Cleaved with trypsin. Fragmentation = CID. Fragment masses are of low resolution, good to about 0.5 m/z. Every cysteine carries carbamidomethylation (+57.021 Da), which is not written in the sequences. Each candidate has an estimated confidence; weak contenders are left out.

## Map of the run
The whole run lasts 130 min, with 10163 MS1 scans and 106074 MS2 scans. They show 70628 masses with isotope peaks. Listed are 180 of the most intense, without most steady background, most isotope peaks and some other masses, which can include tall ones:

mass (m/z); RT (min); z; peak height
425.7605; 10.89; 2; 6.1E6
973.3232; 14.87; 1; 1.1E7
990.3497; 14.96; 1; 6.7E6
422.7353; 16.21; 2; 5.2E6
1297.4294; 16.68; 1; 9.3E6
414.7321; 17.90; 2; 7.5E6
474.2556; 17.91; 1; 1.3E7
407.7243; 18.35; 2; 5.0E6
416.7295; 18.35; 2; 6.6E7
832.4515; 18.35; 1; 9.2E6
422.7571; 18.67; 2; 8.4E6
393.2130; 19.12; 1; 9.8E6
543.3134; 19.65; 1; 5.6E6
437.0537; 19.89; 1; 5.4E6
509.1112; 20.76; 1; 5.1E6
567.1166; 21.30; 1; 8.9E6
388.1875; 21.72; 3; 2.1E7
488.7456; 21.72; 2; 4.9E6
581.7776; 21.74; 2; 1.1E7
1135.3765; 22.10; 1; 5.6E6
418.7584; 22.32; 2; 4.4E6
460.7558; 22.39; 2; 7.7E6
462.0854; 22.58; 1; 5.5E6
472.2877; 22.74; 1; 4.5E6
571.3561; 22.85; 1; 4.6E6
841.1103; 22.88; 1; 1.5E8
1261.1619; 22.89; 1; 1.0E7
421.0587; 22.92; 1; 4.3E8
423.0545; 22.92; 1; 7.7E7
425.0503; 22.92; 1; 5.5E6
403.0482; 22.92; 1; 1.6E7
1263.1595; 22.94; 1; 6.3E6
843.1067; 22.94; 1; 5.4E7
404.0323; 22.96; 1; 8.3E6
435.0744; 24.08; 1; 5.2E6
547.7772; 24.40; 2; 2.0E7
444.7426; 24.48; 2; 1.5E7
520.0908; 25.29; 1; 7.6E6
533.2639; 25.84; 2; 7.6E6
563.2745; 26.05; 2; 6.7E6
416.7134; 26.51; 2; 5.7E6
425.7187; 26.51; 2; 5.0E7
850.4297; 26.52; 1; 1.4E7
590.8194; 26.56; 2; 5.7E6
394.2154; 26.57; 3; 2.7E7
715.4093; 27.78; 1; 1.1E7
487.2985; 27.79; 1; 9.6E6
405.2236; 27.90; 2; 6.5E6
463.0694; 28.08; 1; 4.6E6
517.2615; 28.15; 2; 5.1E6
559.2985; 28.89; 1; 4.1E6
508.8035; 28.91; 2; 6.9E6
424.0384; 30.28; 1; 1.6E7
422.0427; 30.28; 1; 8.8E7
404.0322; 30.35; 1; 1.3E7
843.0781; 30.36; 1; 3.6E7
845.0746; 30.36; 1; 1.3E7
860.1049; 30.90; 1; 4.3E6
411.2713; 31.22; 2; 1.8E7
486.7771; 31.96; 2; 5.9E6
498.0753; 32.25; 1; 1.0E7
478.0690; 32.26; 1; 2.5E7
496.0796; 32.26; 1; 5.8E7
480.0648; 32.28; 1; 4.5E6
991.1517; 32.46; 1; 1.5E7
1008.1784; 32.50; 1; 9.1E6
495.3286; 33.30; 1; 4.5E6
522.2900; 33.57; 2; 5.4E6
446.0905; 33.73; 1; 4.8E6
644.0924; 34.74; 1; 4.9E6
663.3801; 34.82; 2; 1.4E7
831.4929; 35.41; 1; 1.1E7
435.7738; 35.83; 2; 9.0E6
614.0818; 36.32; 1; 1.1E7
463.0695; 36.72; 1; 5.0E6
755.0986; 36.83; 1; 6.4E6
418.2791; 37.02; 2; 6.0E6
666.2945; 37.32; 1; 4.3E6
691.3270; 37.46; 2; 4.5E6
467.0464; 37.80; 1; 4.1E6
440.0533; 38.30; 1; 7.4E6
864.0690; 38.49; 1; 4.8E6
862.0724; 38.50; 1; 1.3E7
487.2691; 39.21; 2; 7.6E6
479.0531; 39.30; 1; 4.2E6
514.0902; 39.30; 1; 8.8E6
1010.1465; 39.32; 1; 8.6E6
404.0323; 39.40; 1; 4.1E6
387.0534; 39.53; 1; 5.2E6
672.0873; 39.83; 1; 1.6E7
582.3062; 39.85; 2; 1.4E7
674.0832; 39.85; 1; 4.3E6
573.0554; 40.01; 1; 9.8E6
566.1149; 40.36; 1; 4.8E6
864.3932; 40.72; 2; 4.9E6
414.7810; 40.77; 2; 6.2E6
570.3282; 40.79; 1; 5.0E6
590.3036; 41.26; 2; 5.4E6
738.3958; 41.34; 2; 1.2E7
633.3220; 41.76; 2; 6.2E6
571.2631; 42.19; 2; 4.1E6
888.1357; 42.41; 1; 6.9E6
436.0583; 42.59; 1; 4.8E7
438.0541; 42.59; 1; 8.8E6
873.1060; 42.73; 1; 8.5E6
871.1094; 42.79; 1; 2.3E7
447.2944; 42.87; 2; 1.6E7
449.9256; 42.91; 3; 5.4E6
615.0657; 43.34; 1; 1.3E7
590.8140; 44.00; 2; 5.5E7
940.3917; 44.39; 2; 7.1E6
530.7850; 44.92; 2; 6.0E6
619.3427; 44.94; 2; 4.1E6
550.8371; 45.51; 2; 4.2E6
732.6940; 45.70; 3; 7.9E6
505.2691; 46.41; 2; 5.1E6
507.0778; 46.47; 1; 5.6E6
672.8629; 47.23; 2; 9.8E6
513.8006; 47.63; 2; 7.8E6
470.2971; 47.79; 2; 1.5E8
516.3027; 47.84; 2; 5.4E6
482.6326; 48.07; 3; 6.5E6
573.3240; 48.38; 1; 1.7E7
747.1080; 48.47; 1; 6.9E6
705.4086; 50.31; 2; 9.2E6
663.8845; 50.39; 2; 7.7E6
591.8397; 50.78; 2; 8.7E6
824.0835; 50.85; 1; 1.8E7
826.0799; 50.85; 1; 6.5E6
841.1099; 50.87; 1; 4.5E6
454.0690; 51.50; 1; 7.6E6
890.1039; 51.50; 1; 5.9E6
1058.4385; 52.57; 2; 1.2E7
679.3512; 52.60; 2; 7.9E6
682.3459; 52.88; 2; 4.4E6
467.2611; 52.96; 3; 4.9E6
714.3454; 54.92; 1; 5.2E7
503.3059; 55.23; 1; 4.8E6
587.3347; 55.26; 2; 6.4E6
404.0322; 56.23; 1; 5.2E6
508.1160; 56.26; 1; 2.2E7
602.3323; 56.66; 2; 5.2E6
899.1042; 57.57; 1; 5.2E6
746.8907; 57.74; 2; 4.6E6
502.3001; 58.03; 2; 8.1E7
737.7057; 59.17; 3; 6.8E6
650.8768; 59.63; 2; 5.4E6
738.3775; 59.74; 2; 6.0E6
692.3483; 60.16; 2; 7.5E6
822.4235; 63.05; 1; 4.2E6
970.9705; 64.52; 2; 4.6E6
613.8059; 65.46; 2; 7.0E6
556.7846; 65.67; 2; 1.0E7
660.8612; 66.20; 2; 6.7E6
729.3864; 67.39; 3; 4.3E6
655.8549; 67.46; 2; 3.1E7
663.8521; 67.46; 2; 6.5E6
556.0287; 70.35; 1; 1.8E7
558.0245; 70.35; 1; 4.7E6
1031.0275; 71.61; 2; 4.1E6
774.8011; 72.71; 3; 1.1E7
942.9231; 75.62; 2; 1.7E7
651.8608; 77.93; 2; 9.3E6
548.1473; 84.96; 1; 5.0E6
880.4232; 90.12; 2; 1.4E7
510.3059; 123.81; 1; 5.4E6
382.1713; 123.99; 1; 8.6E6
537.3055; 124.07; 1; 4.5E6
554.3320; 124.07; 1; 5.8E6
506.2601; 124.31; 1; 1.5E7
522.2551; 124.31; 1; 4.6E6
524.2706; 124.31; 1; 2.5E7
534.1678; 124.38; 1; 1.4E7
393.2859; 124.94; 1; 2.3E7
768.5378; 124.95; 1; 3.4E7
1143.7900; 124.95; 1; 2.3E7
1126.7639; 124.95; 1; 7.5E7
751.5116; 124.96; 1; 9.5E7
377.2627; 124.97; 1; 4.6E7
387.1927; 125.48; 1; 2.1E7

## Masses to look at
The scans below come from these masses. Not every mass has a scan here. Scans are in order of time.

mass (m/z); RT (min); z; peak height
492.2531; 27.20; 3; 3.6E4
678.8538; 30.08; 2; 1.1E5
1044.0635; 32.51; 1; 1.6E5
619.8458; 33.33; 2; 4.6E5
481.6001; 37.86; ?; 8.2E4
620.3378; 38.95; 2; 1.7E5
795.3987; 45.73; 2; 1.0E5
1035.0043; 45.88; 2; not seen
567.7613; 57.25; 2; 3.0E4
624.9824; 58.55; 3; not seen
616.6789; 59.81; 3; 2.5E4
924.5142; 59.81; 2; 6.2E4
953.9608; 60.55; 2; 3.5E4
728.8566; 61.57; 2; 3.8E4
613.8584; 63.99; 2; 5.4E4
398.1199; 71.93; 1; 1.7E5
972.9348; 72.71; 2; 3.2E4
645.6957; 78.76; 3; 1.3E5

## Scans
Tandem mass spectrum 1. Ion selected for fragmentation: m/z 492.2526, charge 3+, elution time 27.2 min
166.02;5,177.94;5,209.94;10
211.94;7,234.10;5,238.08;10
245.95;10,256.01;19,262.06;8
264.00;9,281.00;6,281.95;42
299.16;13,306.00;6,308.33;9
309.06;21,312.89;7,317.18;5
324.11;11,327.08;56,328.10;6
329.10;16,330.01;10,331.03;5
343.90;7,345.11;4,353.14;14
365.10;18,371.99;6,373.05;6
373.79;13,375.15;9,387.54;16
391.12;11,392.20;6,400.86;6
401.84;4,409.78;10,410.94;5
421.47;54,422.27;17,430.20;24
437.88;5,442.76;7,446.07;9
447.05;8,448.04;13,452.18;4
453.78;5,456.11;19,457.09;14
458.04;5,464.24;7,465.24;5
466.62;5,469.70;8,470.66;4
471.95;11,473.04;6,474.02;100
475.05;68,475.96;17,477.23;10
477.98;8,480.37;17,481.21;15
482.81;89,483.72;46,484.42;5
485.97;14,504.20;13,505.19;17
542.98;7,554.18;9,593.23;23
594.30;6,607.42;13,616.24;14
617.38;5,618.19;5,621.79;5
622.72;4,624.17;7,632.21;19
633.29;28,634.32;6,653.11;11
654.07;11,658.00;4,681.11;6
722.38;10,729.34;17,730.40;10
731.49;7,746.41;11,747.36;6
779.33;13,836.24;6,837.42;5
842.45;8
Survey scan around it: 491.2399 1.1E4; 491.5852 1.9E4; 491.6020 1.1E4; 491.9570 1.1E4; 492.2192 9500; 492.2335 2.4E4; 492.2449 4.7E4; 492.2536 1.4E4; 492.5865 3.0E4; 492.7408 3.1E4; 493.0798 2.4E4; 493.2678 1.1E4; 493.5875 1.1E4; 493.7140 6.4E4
Fragment assignments: {"y2+": 262.06, "a3+": 329.10, "y6++": 373.79, "y3+": 391.12, "b7++ or y7-H2O++": 421.47, "y7++": 430.20, "b8++": 485.97, "y4+": 505.19, "b10++": 607.42, "b5+": 616.24, "b5+ M+1": 617.38, "y5+": 633.29, "y5+ M+1": 634.32, "b6+": 729.34, "b6+ M+1": 730.40, "y6+": 746.41, "y6+ M+1": 747.36, "b7+": 842.45}
Peptide candidates: {"RAEQMLIQNESR": "confident"}

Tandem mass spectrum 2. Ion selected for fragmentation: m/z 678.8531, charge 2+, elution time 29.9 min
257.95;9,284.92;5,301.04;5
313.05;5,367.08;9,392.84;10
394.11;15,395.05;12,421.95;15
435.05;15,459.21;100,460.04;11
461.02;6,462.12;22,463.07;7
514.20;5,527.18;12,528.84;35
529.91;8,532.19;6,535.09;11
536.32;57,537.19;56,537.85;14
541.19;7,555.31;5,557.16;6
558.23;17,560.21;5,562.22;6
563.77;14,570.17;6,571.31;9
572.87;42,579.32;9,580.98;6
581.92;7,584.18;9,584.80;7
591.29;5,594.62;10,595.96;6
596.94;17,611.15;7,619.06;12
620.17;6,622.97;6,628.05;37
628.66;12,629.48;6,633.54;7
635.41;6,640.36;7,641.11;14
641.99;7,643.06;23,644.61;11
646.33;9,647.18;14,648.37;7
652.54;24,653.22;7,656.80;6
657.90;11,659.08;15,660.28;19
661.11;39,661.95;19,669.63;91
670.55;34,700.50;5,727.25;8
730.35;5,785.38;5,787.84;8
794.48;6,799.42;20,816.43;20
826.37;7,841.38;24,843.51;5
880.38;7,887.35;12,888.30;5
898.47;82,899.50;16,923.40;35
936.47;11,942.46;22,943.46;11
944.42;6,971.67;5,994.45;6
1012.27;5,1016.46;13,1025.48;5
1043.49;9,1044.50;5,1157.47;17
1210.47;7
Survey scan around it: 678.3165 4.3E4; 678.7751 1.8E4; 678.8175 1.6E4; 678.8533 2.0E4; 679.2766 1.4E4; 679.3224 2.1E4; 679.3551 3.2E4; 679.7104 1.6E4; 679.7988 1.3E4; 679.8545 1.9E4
Fragment assignments: {"y4+": 459.21, "y4+ M+1": 460.04, "y5+": 558.23, "y10++": 572.87, "parent-H2O++": 669.63, "b7+": 799.42, "y7+": 816.43, "b8-H2O+": 880.38, "y8+": 887.35, "y8+ M+1": 888.30, "b8+": 898.47, "b8+ M+1": 899.50, "y9+": 1016.46, "b11+": 1210.47}
Peptide candidates: {"LVQEAEEVPQSK": "confident"}

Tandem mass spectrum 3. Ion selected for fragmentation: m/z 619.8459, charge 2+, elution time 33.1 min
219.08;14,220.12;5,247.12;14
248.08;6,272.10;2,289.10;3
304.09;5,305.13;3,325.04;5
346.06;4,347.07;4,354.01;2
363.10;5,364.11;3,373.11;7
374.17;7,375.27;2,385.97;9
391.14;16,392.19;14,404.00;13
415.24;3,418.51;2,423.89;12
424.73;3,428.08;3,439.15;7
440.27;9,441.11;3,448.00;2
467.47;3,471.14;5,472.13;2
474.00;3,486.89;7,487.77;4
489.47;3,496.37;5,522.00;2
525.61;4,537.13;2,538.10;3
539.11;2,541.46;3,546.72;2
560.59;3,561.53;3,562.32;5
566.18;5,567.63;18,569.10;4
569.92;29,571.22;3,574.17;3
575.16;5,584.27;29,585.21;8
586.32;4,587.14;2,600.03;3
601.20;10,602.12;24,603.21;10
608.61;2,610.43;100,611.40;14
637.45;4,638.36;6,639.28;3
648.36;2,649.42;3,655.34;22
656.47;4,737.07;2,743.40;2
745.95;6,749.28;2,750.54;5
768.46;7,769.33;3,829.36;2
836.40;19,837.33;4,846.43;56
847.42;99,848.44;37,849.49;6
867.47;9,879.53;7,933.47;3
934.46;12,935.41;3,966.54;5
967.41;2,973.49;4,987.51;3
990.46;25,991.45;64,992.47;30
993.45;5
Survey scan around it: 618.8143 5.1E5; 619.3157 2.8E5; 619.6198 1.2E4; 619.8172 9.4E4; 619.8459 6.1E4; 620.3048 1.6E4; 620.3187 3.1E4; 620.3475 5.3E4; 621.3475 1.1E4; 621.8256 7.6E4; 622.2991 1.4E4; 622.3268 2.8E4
Fragment assignments: {"y2+": 272.10, "b5+": 471.14, "y5+ or b6+": 584.27, "parent-H2O++": 610.43, "y6+ or b7+": 655.34, "y7+": 768.46, "y7+ M+1": 769.33, "b9-NH3+": 836.40, "b9-NH3+ M+1": 837.33, "y8+": 867.47, "y9+": 966.54}
Peptide candidates: {"NGTVVLAPTNPR": "confident"}

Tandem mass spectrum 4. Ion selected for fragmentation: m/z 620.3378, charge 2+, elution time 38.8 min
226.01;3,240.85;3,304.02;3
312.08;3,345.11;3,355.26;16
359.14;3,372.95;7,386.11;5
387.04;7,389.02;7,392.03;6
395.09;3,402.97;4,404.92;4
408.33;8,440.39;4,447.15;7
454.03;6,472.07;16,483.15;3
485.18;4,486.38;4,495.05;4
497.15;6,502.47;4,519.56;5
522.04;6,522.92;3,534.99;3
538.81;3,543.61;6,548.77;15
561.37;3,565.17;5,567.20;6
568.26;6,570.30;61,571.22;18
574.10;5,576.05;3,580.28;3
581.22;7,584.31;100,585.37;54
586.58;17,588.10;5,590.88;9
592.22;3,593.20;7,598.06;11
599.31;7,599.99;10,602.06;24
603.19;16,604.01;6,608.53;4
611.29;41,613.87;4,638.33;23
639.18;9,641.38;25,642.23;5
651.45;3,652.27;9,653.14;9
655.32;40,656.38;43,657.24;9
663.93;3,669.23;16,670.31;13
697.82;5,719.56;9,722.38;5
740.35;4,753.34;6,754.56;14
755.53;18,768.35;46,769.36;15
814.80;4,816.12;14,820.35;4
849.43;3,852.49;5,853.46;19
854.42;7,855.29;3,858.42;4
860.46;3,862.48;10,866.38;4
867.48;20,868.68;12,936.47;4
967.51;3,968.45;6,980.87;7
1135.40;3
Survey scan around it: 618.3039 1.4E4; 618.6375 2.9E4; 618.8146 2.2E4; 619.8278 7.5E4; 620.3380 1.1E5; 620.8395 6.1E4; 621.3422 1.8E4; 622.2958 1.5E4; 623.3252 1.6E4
Fragment assignments: {"a4+": 345.11, "b4-H2O+": 355.26, "y3+": 386.11, "b5+": 472.07, "b6-NH3+": 568.26, "y5+": 584.31, "parent-H2O++": 611.29, "b7-H2O+ or y6-NH3+": 638.33, "y6+": 655.32, "b7+": 656.38, "b7+ M+1": 657.24, "b8+": 753.34, "y7+": 768.35, "y7+ M+1": 769.36, "y8-H2O+": 849.43, "y8+": 867.48, "y8+ M+1": 868.68, "b10+": 968.45}
Peptide candidates: {"N[+0.9840]GTVVLAPTNPR": "probable"}

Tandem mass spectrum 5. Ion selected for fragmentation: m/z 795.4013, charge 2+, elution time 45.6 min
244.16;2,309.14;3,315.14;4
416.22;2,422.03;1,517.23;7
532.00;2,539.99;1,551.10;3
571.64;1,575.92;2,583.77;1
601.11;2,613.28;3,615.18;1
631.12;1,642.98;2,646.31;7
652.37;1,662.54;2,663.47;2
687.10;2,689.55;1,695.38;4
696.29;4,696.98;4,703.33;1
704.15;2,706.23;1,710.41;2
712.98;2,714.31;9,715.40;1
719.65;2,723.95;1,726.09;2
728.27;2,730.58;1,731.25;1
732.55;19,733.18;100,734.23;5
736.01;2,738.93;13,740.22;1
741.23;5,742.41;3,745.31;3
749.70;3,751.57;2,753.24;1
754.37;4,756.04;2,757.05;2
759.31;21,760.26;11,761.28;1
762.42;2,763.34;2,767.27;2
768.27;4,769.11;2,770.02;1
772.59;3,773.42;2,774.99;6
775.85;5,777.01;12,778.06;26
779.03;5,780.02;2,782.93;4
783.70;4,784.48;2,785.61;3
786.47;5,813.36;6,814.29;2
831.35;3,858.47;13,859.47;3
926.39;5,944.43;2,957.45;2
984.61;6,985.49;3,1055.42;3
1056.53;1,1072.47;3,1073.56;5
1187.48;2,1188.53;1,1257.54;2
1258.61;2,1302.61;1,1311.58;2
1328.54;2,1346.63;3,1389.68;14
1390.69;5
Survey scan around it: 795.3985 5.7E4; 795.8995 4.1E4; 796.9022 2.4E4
Fragment assignments: {"y2+": 244.16, "y3+": 315.14, "y5+": 517.23, "y6+": 646.31, "y13++": 695.38, "b7-H2O+": 714.31, "b7-H2O+ M+1": 715.40, "y7+": 759.31, "y7+ M+1": 760.26, "parent-H2O++": 786.47, "b8-H2O+": 813.36, "b8-H2O+ M+1": 814.29, "b8+": 831.35, "y8+": 858.47, "y8+ M+1": 859.47, "b9-H2O+": 926.39, "b9+": 944.43, "y9+": 957.45, "b10-H2O+": 1055.42, "b10-H2O+ M+1": 1056.53, "y10+": 1072.47, "b10+": 1073.56, "b12-H2O+": 1257.54, "b12-H2O+ M+1": 1258.61, "b13-H2O+": 1328.54, "b13+": 1346.63, "y13+": 1389.68, "y13+ M+1": 1390.69}
Peptide candidates: {"TVSDDDVVLETTAPK": "confident"}

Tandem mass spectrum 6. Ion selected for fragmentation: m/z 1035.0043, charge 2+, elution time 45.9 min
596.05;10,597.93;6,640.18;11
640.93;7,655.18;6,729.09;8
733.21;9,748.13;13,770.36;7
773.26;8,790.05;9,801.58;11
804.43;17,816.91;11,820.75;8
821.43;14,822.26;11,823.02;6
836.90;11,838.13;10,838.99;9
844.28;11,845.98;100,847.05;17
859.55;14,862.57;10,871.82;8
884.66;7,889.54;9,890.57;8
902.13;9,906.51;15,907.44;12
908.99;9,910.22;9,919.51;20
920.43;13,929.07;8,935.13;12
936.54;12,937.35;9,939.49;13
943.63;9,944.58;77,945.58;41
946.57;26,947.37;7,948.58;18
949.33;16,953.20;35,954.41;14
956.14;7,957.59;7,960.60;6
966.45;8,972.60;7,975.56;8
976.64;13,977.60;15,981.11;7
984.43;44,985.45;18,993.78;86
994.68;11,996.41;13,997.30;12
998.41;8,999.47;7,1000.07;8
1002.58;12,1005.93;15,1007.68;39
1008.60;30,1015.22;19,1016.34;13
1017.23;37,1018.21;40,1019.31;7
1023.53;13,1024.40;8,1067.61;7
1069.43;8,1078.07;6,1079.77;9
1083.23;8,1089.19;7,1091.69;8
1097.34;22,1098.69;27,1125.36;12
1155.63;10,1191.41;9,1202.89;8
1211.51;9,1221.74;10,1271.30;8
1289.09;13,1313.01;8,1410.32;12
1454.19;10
Fragment assignments: {"y9+": 821.43, "b8+": 859.55, "y18++": 935.13, "y10-H2O+": 966.45, "b9+": 972.60, "y10+": 984.43, "y10+ M+1": 985.45, "b10-H2O+": 1067.61, "y11+": 1097.34}
Peptide candidates: {"VTQDDQATLLYSSGTTGPSK": "possible"}

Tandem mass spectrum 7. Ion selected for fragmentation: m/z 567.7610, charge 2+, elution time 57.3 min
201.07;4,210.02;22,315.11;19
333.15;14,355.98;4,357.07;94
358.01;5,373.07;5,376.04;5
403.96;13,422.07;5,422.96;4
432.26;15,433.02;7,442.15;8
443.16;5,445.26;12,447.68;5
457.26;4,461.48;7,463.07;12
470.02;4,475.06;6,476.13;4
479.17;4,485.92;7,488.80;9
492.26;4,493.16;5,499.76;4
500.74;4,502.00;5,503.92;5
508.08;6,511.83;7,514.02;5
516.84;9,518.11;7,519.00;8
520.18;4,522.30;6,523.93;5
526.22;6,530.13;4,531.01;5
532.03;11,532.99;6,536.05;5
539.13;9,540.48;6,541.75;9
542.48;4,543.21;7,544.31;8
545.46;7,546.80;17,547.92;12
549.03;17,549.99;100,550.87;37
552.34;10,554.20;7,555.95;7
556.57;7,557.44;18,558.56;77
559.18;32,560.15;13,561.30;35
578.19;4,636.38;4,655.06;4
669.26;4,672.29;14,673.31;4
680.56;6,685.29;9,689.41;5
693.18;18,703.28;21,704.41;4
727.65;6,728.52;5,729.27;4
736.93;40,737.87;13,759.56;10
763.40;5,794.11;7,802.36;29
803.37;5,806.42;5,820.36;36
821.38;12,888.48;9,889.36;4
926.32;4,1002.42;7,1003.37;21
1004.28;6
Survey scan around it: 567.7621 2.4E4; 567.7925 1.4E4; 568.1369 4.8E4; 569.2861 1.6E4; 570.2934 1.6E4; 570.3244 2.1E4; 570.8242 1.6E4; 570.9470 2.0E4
Fragment assignments: {"b2+": 201.07, "y3+": 376.04, "b4+": 442.15, "y4+": 463.07, "b5-H2O+": 539.13, "b5+": 557.44, "parent-H2O++": 558.56, "y5+": 578.19, "b6+": 672.29, "b6+ M+1": 673.31, "y6+": 693.18, "b8+": 888.48, "b8+ M+1": 889.36, "b9+": 1003.37}
Peptide candidates: {"LSLQDDSEDL": "confident"}

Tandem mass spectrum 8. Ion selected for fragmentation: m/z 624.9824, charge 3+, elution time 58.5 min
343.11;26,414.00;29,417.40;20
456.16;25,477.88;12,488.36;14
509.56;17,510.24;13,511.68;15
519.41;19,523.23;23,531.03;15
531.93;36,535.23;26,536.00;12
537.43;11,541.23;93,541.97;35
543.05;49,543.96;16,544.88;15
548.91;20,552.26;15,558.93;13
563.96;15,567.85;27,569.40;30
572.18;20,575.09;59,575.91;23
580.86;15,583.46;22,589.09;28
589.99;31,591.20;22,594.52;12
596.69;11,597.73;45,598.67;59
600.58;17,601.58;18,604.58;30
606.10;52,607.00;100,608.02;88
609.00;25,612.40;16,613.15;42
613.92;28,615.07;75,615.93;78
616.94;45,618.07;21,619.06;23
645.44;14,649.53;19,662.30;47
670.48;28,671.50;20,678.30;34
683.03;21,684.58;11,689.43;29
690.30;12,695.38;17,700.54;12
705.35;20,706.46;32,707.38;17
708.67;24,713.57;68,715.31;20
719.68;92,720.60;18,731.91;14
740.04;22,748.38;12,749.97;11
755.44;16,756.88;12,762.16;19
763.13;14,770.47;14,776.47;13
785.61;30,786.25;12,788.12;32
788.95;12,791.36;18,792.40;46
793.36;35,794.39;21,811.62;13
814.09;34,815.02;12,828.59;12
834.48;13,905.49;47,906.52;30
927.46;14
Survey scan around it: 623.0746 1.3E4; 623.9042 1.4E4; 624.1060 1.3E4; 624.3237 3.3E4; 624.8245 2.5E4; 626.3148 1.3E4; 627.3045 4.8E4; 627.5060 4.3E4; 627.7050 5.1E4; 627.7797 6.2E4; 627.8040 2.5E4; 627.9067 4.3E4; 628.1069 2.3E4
Fragment assignments: {"y9++": 510.24, "b10++": 541.23, "y10++": 575.09, "b11++": 597.73, "b12++": 662.30, "y6+": 678.30, "b14++": 785.61, "y7+": 791.36, "b15++": 814.09}
Peptide candidates: {"RPTANALEVEIEDMGAR picked at isotope +1": "probable"}

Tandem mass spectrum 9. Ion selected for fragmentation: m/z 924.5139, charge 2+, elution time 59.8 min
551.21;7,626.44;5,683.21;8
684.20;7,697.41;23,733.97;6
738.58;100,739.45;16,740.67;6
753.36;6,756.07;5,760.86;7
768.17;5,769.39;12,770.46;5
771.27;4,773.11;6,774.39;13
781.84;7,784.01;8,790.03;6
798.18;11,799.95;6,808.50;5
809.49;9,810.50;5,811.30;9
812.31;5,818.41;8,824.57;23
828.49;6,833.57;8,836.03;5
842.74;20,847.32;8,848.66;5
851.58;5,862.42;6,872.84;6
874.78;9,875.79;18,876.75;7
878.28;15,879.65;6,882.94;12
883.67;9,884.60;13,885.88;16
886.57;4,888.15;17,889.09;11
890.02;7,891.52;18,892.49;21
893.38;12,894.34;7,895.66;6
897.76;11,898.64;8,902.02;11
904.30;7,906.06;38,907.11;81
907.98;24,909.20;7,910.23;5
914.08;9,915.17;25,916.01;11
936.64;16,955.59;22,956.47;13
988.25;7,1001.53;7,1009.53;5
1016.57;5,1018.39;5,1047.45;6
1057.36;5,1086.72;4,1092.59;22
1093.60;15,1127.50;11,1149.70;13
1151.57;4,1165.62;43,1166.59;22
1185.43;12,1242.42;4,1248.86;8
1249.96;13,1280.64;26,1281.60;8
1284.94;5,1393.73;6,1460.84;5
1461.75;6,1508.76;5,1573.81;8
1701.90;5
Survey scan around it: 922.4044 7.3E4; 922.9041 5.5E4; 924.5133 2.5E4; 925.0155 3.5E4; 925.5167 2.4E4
Fragment assignments: {"b6-NH3+": 551.21, "b7+": 683.21, "y6+": 697.41, "y15++": 798.18, "y9+": 955.59, "y9+ M+1": 956.47, "b11-NH3+": 1047.45, "b12+": 1151.57, "y11+": 1165.62, "y11+ M+1": 1166.59, "y12+": 1280.64, "y12+ M+1": 1281.60, "y13+": 1393.73, "b15+": 1460.84, "b16+": 1573.81, "b17+": 1701.90}
Peptide candidates: {"GPVSNIDPIGNSPVIIQK": "confident"}

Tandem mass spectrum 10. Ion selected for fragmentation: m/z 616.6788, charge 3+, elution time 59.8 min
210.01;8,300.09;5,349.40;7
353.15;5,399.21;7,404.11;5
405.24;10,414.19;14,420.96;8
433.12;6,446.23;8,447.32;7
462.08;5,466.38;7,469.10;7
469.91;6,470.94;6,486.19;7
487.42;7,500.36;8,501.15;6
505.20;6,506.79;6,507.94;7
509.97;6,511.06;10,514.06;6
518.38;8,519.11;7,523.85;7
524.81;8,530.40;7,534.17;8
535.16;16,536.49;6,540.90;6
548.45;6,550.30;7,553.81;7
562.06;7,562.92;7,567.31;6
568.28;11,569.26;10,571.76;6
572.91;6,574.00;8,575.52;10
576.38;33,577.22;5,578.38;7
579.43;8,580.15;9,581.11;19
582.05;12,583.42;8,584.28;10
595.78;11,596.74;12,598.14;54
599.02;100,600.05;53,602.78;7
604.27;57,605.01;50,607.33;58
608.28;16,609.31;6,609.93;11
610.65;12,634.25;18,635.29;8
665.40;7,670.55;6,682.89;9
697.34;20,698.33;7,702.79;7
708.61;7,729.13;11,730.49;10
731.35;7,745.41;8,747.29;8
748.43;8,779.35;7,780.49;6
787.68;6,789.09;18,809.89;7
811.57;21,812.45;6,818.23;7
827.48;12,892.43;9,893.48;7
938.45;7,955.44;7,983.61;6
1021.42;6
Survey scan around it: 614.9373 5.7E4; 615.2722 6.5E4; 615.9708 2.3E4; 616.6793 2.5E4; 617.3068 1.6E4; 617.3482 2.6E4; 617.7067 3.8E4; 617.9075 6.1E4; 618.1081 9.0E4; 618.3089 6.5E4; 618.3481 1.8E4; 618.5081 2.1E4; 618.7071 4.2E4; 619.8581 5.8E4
Fragment assignments: {"y10++": 535.16, "b6+": 568.28, "b12++": 576.38, "y11++": 583.42, "parent-H2O+++": 610.65, "y6+ or y13++": 697.34, "y15-H2O++": 789.09, "y9+": 955.44}
Peptide candidates: {"GPVSNIDPIGNSPVIIQK": "probable"}

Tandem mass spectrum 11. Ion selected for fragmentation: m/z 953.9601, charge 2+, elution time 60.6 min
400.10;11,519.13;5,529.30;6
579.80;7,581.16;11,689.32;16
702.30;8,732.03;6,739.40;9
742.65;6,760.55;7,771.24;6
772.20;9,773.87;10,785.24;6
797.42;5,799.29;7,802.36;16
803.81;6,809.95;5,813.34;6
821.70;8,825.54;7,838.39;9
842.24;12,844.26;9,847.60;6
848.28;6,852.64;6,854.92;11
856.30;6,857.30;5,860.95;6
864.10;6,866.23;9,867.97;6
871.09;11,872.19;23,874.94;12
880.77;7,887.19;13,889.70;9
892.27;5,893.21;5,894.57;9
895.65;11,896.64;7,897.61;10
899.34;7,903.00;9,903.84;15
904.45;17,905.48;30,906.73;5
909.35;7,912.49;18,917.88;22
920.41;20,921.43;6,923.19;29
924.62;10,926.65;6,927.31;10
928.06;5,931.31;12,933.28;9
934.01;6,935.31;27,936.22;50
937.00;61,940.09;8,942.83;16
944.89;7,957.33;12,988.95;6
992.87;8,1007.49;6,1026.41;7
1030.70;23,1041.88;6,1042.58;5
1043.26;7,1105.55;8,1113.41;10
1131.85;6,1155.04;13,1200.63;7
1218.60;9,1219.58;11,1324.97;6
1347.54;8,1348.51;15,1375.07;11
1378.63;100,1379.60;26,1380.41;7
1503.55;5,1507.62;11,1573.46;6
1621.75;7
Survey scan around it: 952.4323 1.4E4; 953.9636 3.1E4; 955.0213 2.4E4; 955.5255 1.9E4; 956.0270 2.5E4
Fragment assignments: {"b4+": 400.10, "y4+": 519.13, "b5+": 529.30, "y6+": 689.32, "y7+": 802.36, "y16++": 874.94, "parent-H2O++": 944.89, "b11+": 1105.55, "b12-H2O+": 1200.63, "b12+": 1218.60, "y13+": 1378.63, "y13+ M+1": 1379.60, "b15+": 1503.55, "y14+": 1507.62}
Peptide candidates: {"SAQLEPSGSTFLGLDDNR": "probable"}

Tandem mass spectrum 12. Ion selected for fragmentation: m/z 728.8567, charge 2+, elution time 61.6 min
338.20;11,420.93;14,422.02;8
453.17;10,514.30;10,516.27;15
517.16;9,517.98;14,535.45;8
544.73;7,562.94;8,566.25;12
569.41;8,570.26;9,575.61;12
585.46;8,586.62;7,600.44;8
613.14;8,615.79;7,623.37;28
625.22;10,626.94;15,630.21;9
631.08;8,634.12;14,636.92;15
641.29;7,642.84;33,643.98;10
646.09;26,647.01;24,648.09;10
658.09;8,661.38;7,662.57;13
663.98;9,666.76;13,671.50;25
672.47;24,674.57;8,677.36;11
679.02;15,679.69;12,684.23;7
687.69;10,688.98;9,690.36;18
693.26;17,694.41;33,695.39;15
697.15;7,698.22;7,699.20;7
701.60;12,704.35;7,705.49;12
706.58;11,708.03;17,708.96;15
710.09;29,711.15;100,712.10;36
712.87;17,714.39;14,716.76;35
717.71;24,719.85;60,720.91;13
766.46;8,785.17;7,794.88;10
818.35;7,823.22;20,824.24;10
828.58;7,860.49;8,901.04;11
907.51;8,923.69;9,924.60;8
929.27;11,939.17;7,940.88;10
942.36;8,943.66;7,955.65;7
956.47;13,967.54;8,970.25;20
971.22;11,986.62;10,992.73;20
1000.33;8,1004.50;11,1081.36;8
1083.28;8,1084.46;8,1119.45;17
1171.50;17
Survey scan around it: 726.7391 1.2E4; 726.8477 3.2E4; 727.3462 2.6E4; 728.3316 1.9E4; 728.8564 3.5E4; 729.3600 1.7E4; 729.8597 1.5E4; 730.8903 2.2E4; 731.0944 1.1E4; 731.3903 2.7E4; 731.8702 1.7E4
Fragment assignments: {"y2+": 338.20, "y3+": 453.17, "y4+": 566.25, "y5+": 623.37, "y11++": 642.84, "y6+": 694.41, "y6+ M+1": 695.39, "parent-H2O++": 719.85, "y7+": 823.22, "y7+ M+1": 824.24, "y8+": 970.25, "y8+ M+1": 971.22, "b10+": 1004.50, "y9+": 1084.46, "b11+": 1119.45, "y10+": 1171.50}
Peptide candidates: {"TALSNFEAGLDYR": "confident"}

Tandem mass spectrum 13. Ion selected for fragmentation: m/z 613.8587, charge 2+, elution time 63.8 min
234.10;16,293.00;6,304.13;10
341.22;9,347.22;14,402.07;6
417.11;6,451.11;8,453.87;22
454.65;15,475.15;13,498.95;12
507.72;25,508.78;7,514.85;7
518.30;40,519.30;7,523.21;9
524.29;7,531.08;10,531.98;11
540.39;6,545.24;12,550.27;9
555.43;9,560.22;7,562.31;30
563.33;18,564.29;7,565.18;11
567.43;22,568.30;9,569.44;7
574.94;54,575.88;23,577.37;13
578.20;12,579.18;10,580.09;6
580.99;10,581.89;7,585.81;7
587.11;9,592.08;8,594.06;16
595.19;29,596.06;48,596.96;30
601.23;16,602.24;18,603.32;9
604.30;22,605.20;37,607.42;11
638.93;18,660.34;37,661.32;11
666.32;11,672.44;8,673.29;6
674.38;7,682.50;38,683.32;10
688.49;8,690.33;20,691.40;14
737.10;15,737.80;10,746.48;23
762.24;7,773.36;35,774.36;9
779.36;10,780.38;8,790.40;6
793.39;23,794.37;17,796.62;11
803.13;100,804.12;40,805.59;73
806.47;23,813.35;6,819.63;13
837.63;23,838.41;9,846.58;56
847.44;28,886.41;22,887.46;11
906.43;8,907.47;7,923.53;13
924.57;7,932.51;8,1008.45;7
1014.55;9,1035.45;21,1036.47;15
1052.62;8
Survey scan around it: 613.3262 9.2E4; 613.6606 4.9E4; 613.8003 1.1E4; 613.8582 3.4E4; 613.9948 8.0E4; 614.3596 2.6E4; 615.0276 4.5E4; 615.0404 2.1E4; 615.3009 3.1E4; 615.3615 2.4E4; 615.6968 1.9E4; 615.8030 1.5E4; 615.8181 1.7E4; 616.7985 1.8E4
Fragment assignments: {"y2+": 304.13, "b3+": 341.22, "y3+": 417.11, "y4+": 545.24, "b5-NH3+": 550.27, "b5+": 567.43, "b5+ M+1": 568.30, "parent-H2O++": 605.20, "y5+": 660.34, "y5+ M+1": 661.32, "b6+": 682.50, "b6+ M+1": 683.32, "y6+": 773.36, "y6+ M+1": 774.36, "b7-NH3+": 793.39, "y7+": 886.41, "y7+ M+1": 887.46, "b8-NH3+": 906.43, "b8+": 923.53, "b8+ M+1": 924.57, "y8+": 1014.55, "b9+": 1052.62}
Peptide candidates: {"VLQILDQLER": "confident"}

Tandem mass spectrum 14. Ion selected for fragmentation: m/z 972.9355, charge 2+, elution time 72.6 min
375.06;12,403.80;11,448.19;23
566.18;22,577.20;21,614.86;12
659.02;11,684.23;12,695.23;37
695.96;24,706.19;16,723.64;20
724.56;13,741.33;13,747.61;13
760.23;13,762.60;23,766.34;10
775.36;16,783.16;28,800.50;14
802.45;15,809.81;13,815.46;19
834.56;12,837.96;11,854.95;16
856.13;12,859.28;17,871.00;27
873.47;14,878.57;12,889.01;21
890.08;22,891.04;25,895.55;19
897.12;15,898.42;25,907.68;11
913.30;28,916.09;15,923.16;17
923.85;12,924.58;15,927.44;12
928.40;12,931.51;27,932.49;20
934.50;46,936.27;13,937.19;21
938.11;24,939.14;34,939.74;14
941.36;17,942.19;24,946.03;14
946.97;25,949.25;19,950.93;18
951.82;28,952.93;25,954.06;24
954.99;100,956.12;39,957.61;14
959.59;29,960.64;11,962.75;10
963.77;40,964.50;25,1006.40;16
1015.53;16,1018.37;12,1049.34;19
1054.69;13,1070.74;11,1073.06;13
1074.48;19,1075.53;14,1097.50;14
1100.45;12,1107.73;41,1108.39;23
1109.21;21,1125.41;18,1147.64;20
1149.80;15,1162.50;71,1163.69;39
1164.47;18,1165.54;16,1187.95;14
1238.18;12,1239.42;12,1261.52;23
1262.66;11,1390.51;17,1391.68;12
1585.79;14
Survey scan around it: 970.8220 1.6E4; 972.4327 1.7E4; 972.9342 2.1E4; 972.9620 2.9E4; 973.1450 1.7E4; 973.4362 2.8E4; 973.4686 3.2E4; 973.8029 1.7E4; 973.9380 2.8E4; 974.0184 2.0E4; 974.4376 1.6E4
Fragment assignments: {"y3+": 448.19, "y4+": 577.20, "b6+": 684.23, "y11++": 695.96, "y5+": 706.19, "b7-NH3+": 766.34, "b7+": 783.16, "y7+": 934.50, "parent-H2O++": 963.77, "y8+": 1049.34, "y9+": 1162.50, "y9+ M+1": 1163.69, "b11+": 1239.42, "y10+": 1261.52, "y10+ M+1": 1262.66, "y11+": 1390.51, "y11+ M+1": 1391.68}
Peptide candidates: {"YYGGNEVIDEVEELCR": "confident"}

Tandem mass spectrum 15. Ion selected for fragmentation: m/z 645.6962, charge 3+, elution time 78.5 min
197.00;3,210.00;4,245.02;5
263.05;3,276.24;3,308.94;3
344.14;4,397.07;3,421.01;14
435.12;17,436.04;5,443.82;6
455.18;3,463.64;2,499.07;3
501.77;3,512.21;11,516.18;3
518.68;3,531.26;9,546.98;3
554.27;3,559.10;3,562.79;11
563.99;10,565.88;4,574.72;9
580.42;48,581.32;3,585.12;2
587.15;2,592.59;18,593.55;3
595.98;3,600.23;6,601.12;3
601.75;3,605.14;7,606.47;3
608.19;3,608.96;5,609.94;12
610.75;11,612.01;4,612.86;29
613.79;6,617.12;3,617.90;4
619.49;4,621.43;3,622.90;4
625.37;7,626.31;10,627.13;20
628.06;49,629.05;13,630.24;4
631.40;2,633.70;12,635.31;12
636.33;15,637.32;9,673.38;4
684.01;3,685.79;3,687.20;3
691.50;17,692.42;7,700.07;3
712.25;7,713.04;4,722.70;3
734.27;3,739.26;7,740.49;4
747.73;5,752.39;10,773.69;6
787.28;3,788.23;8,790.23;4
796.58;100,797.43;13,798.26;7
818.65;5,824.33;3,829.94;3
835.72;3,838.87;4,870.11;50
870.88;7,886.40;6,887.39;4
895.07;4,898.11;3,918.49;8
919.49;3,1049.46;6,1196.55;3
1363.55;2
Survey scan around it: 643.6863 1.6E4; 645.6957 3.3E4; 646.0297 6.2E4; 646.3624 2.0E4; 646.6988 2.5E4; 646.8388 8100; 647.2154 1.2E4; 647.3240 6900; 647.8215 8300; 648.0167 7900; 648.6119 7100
Fragment assignments: {"b2+": 197.00, "b3+": 344.14, "y4+": 512.21, "y14+++": 531.26, "b5+": 554.27, "y15+++": 580.42, "y10++": 592.59, "y16+++": 612.86, "y5+": 625.37, "y12++": 691.50, "b7+": 752.39, "y14++": 796.58, "y15++": 870.11, "b16++": 895.07, "y16++ or b9-H2O+": 918.49, "b10+": 1049.46, "b11+": 1196.55}
Peptide candidates: {"VPFPLPTPSIFNLDHIK": "confident"}

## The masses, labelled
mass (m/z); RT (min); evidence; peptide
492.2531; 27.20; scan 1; RAEQMLIQNESR
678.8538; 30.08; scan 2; LVQEAEEVPQSK
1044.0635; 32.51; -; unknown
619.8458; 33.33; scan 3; NGTVVLAPTNPR
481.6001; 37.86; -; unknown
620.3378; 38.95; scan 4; N[+0.9840]GTVVLAPTNPR
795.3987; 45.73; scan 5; TVSDDDVVLETTAPK
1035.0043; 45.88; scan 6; VTQDDQATLLYSSGTTGPSK (uncertain)
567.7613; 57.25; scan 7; LSLQDDSEDL
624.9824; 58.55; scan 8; RPTANALEVEIEDMGAR picked at isotope +1
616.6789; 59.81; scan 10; GPVSNIDPIGNSPVIIQK
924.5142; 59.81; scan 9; GPVSNIDPIGNSPVIIQK
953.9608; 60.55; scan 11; SAQLEPSGSTFLGLDDNR
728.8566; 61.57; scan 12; TALSNFEAGLDYR
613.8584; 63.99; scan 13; VLQILDQLER
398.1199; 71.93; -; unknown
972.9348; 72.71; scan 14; YYGGNEVIDEVEELCR
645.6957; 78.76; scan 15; VPFPLPTPSIFNLDHIK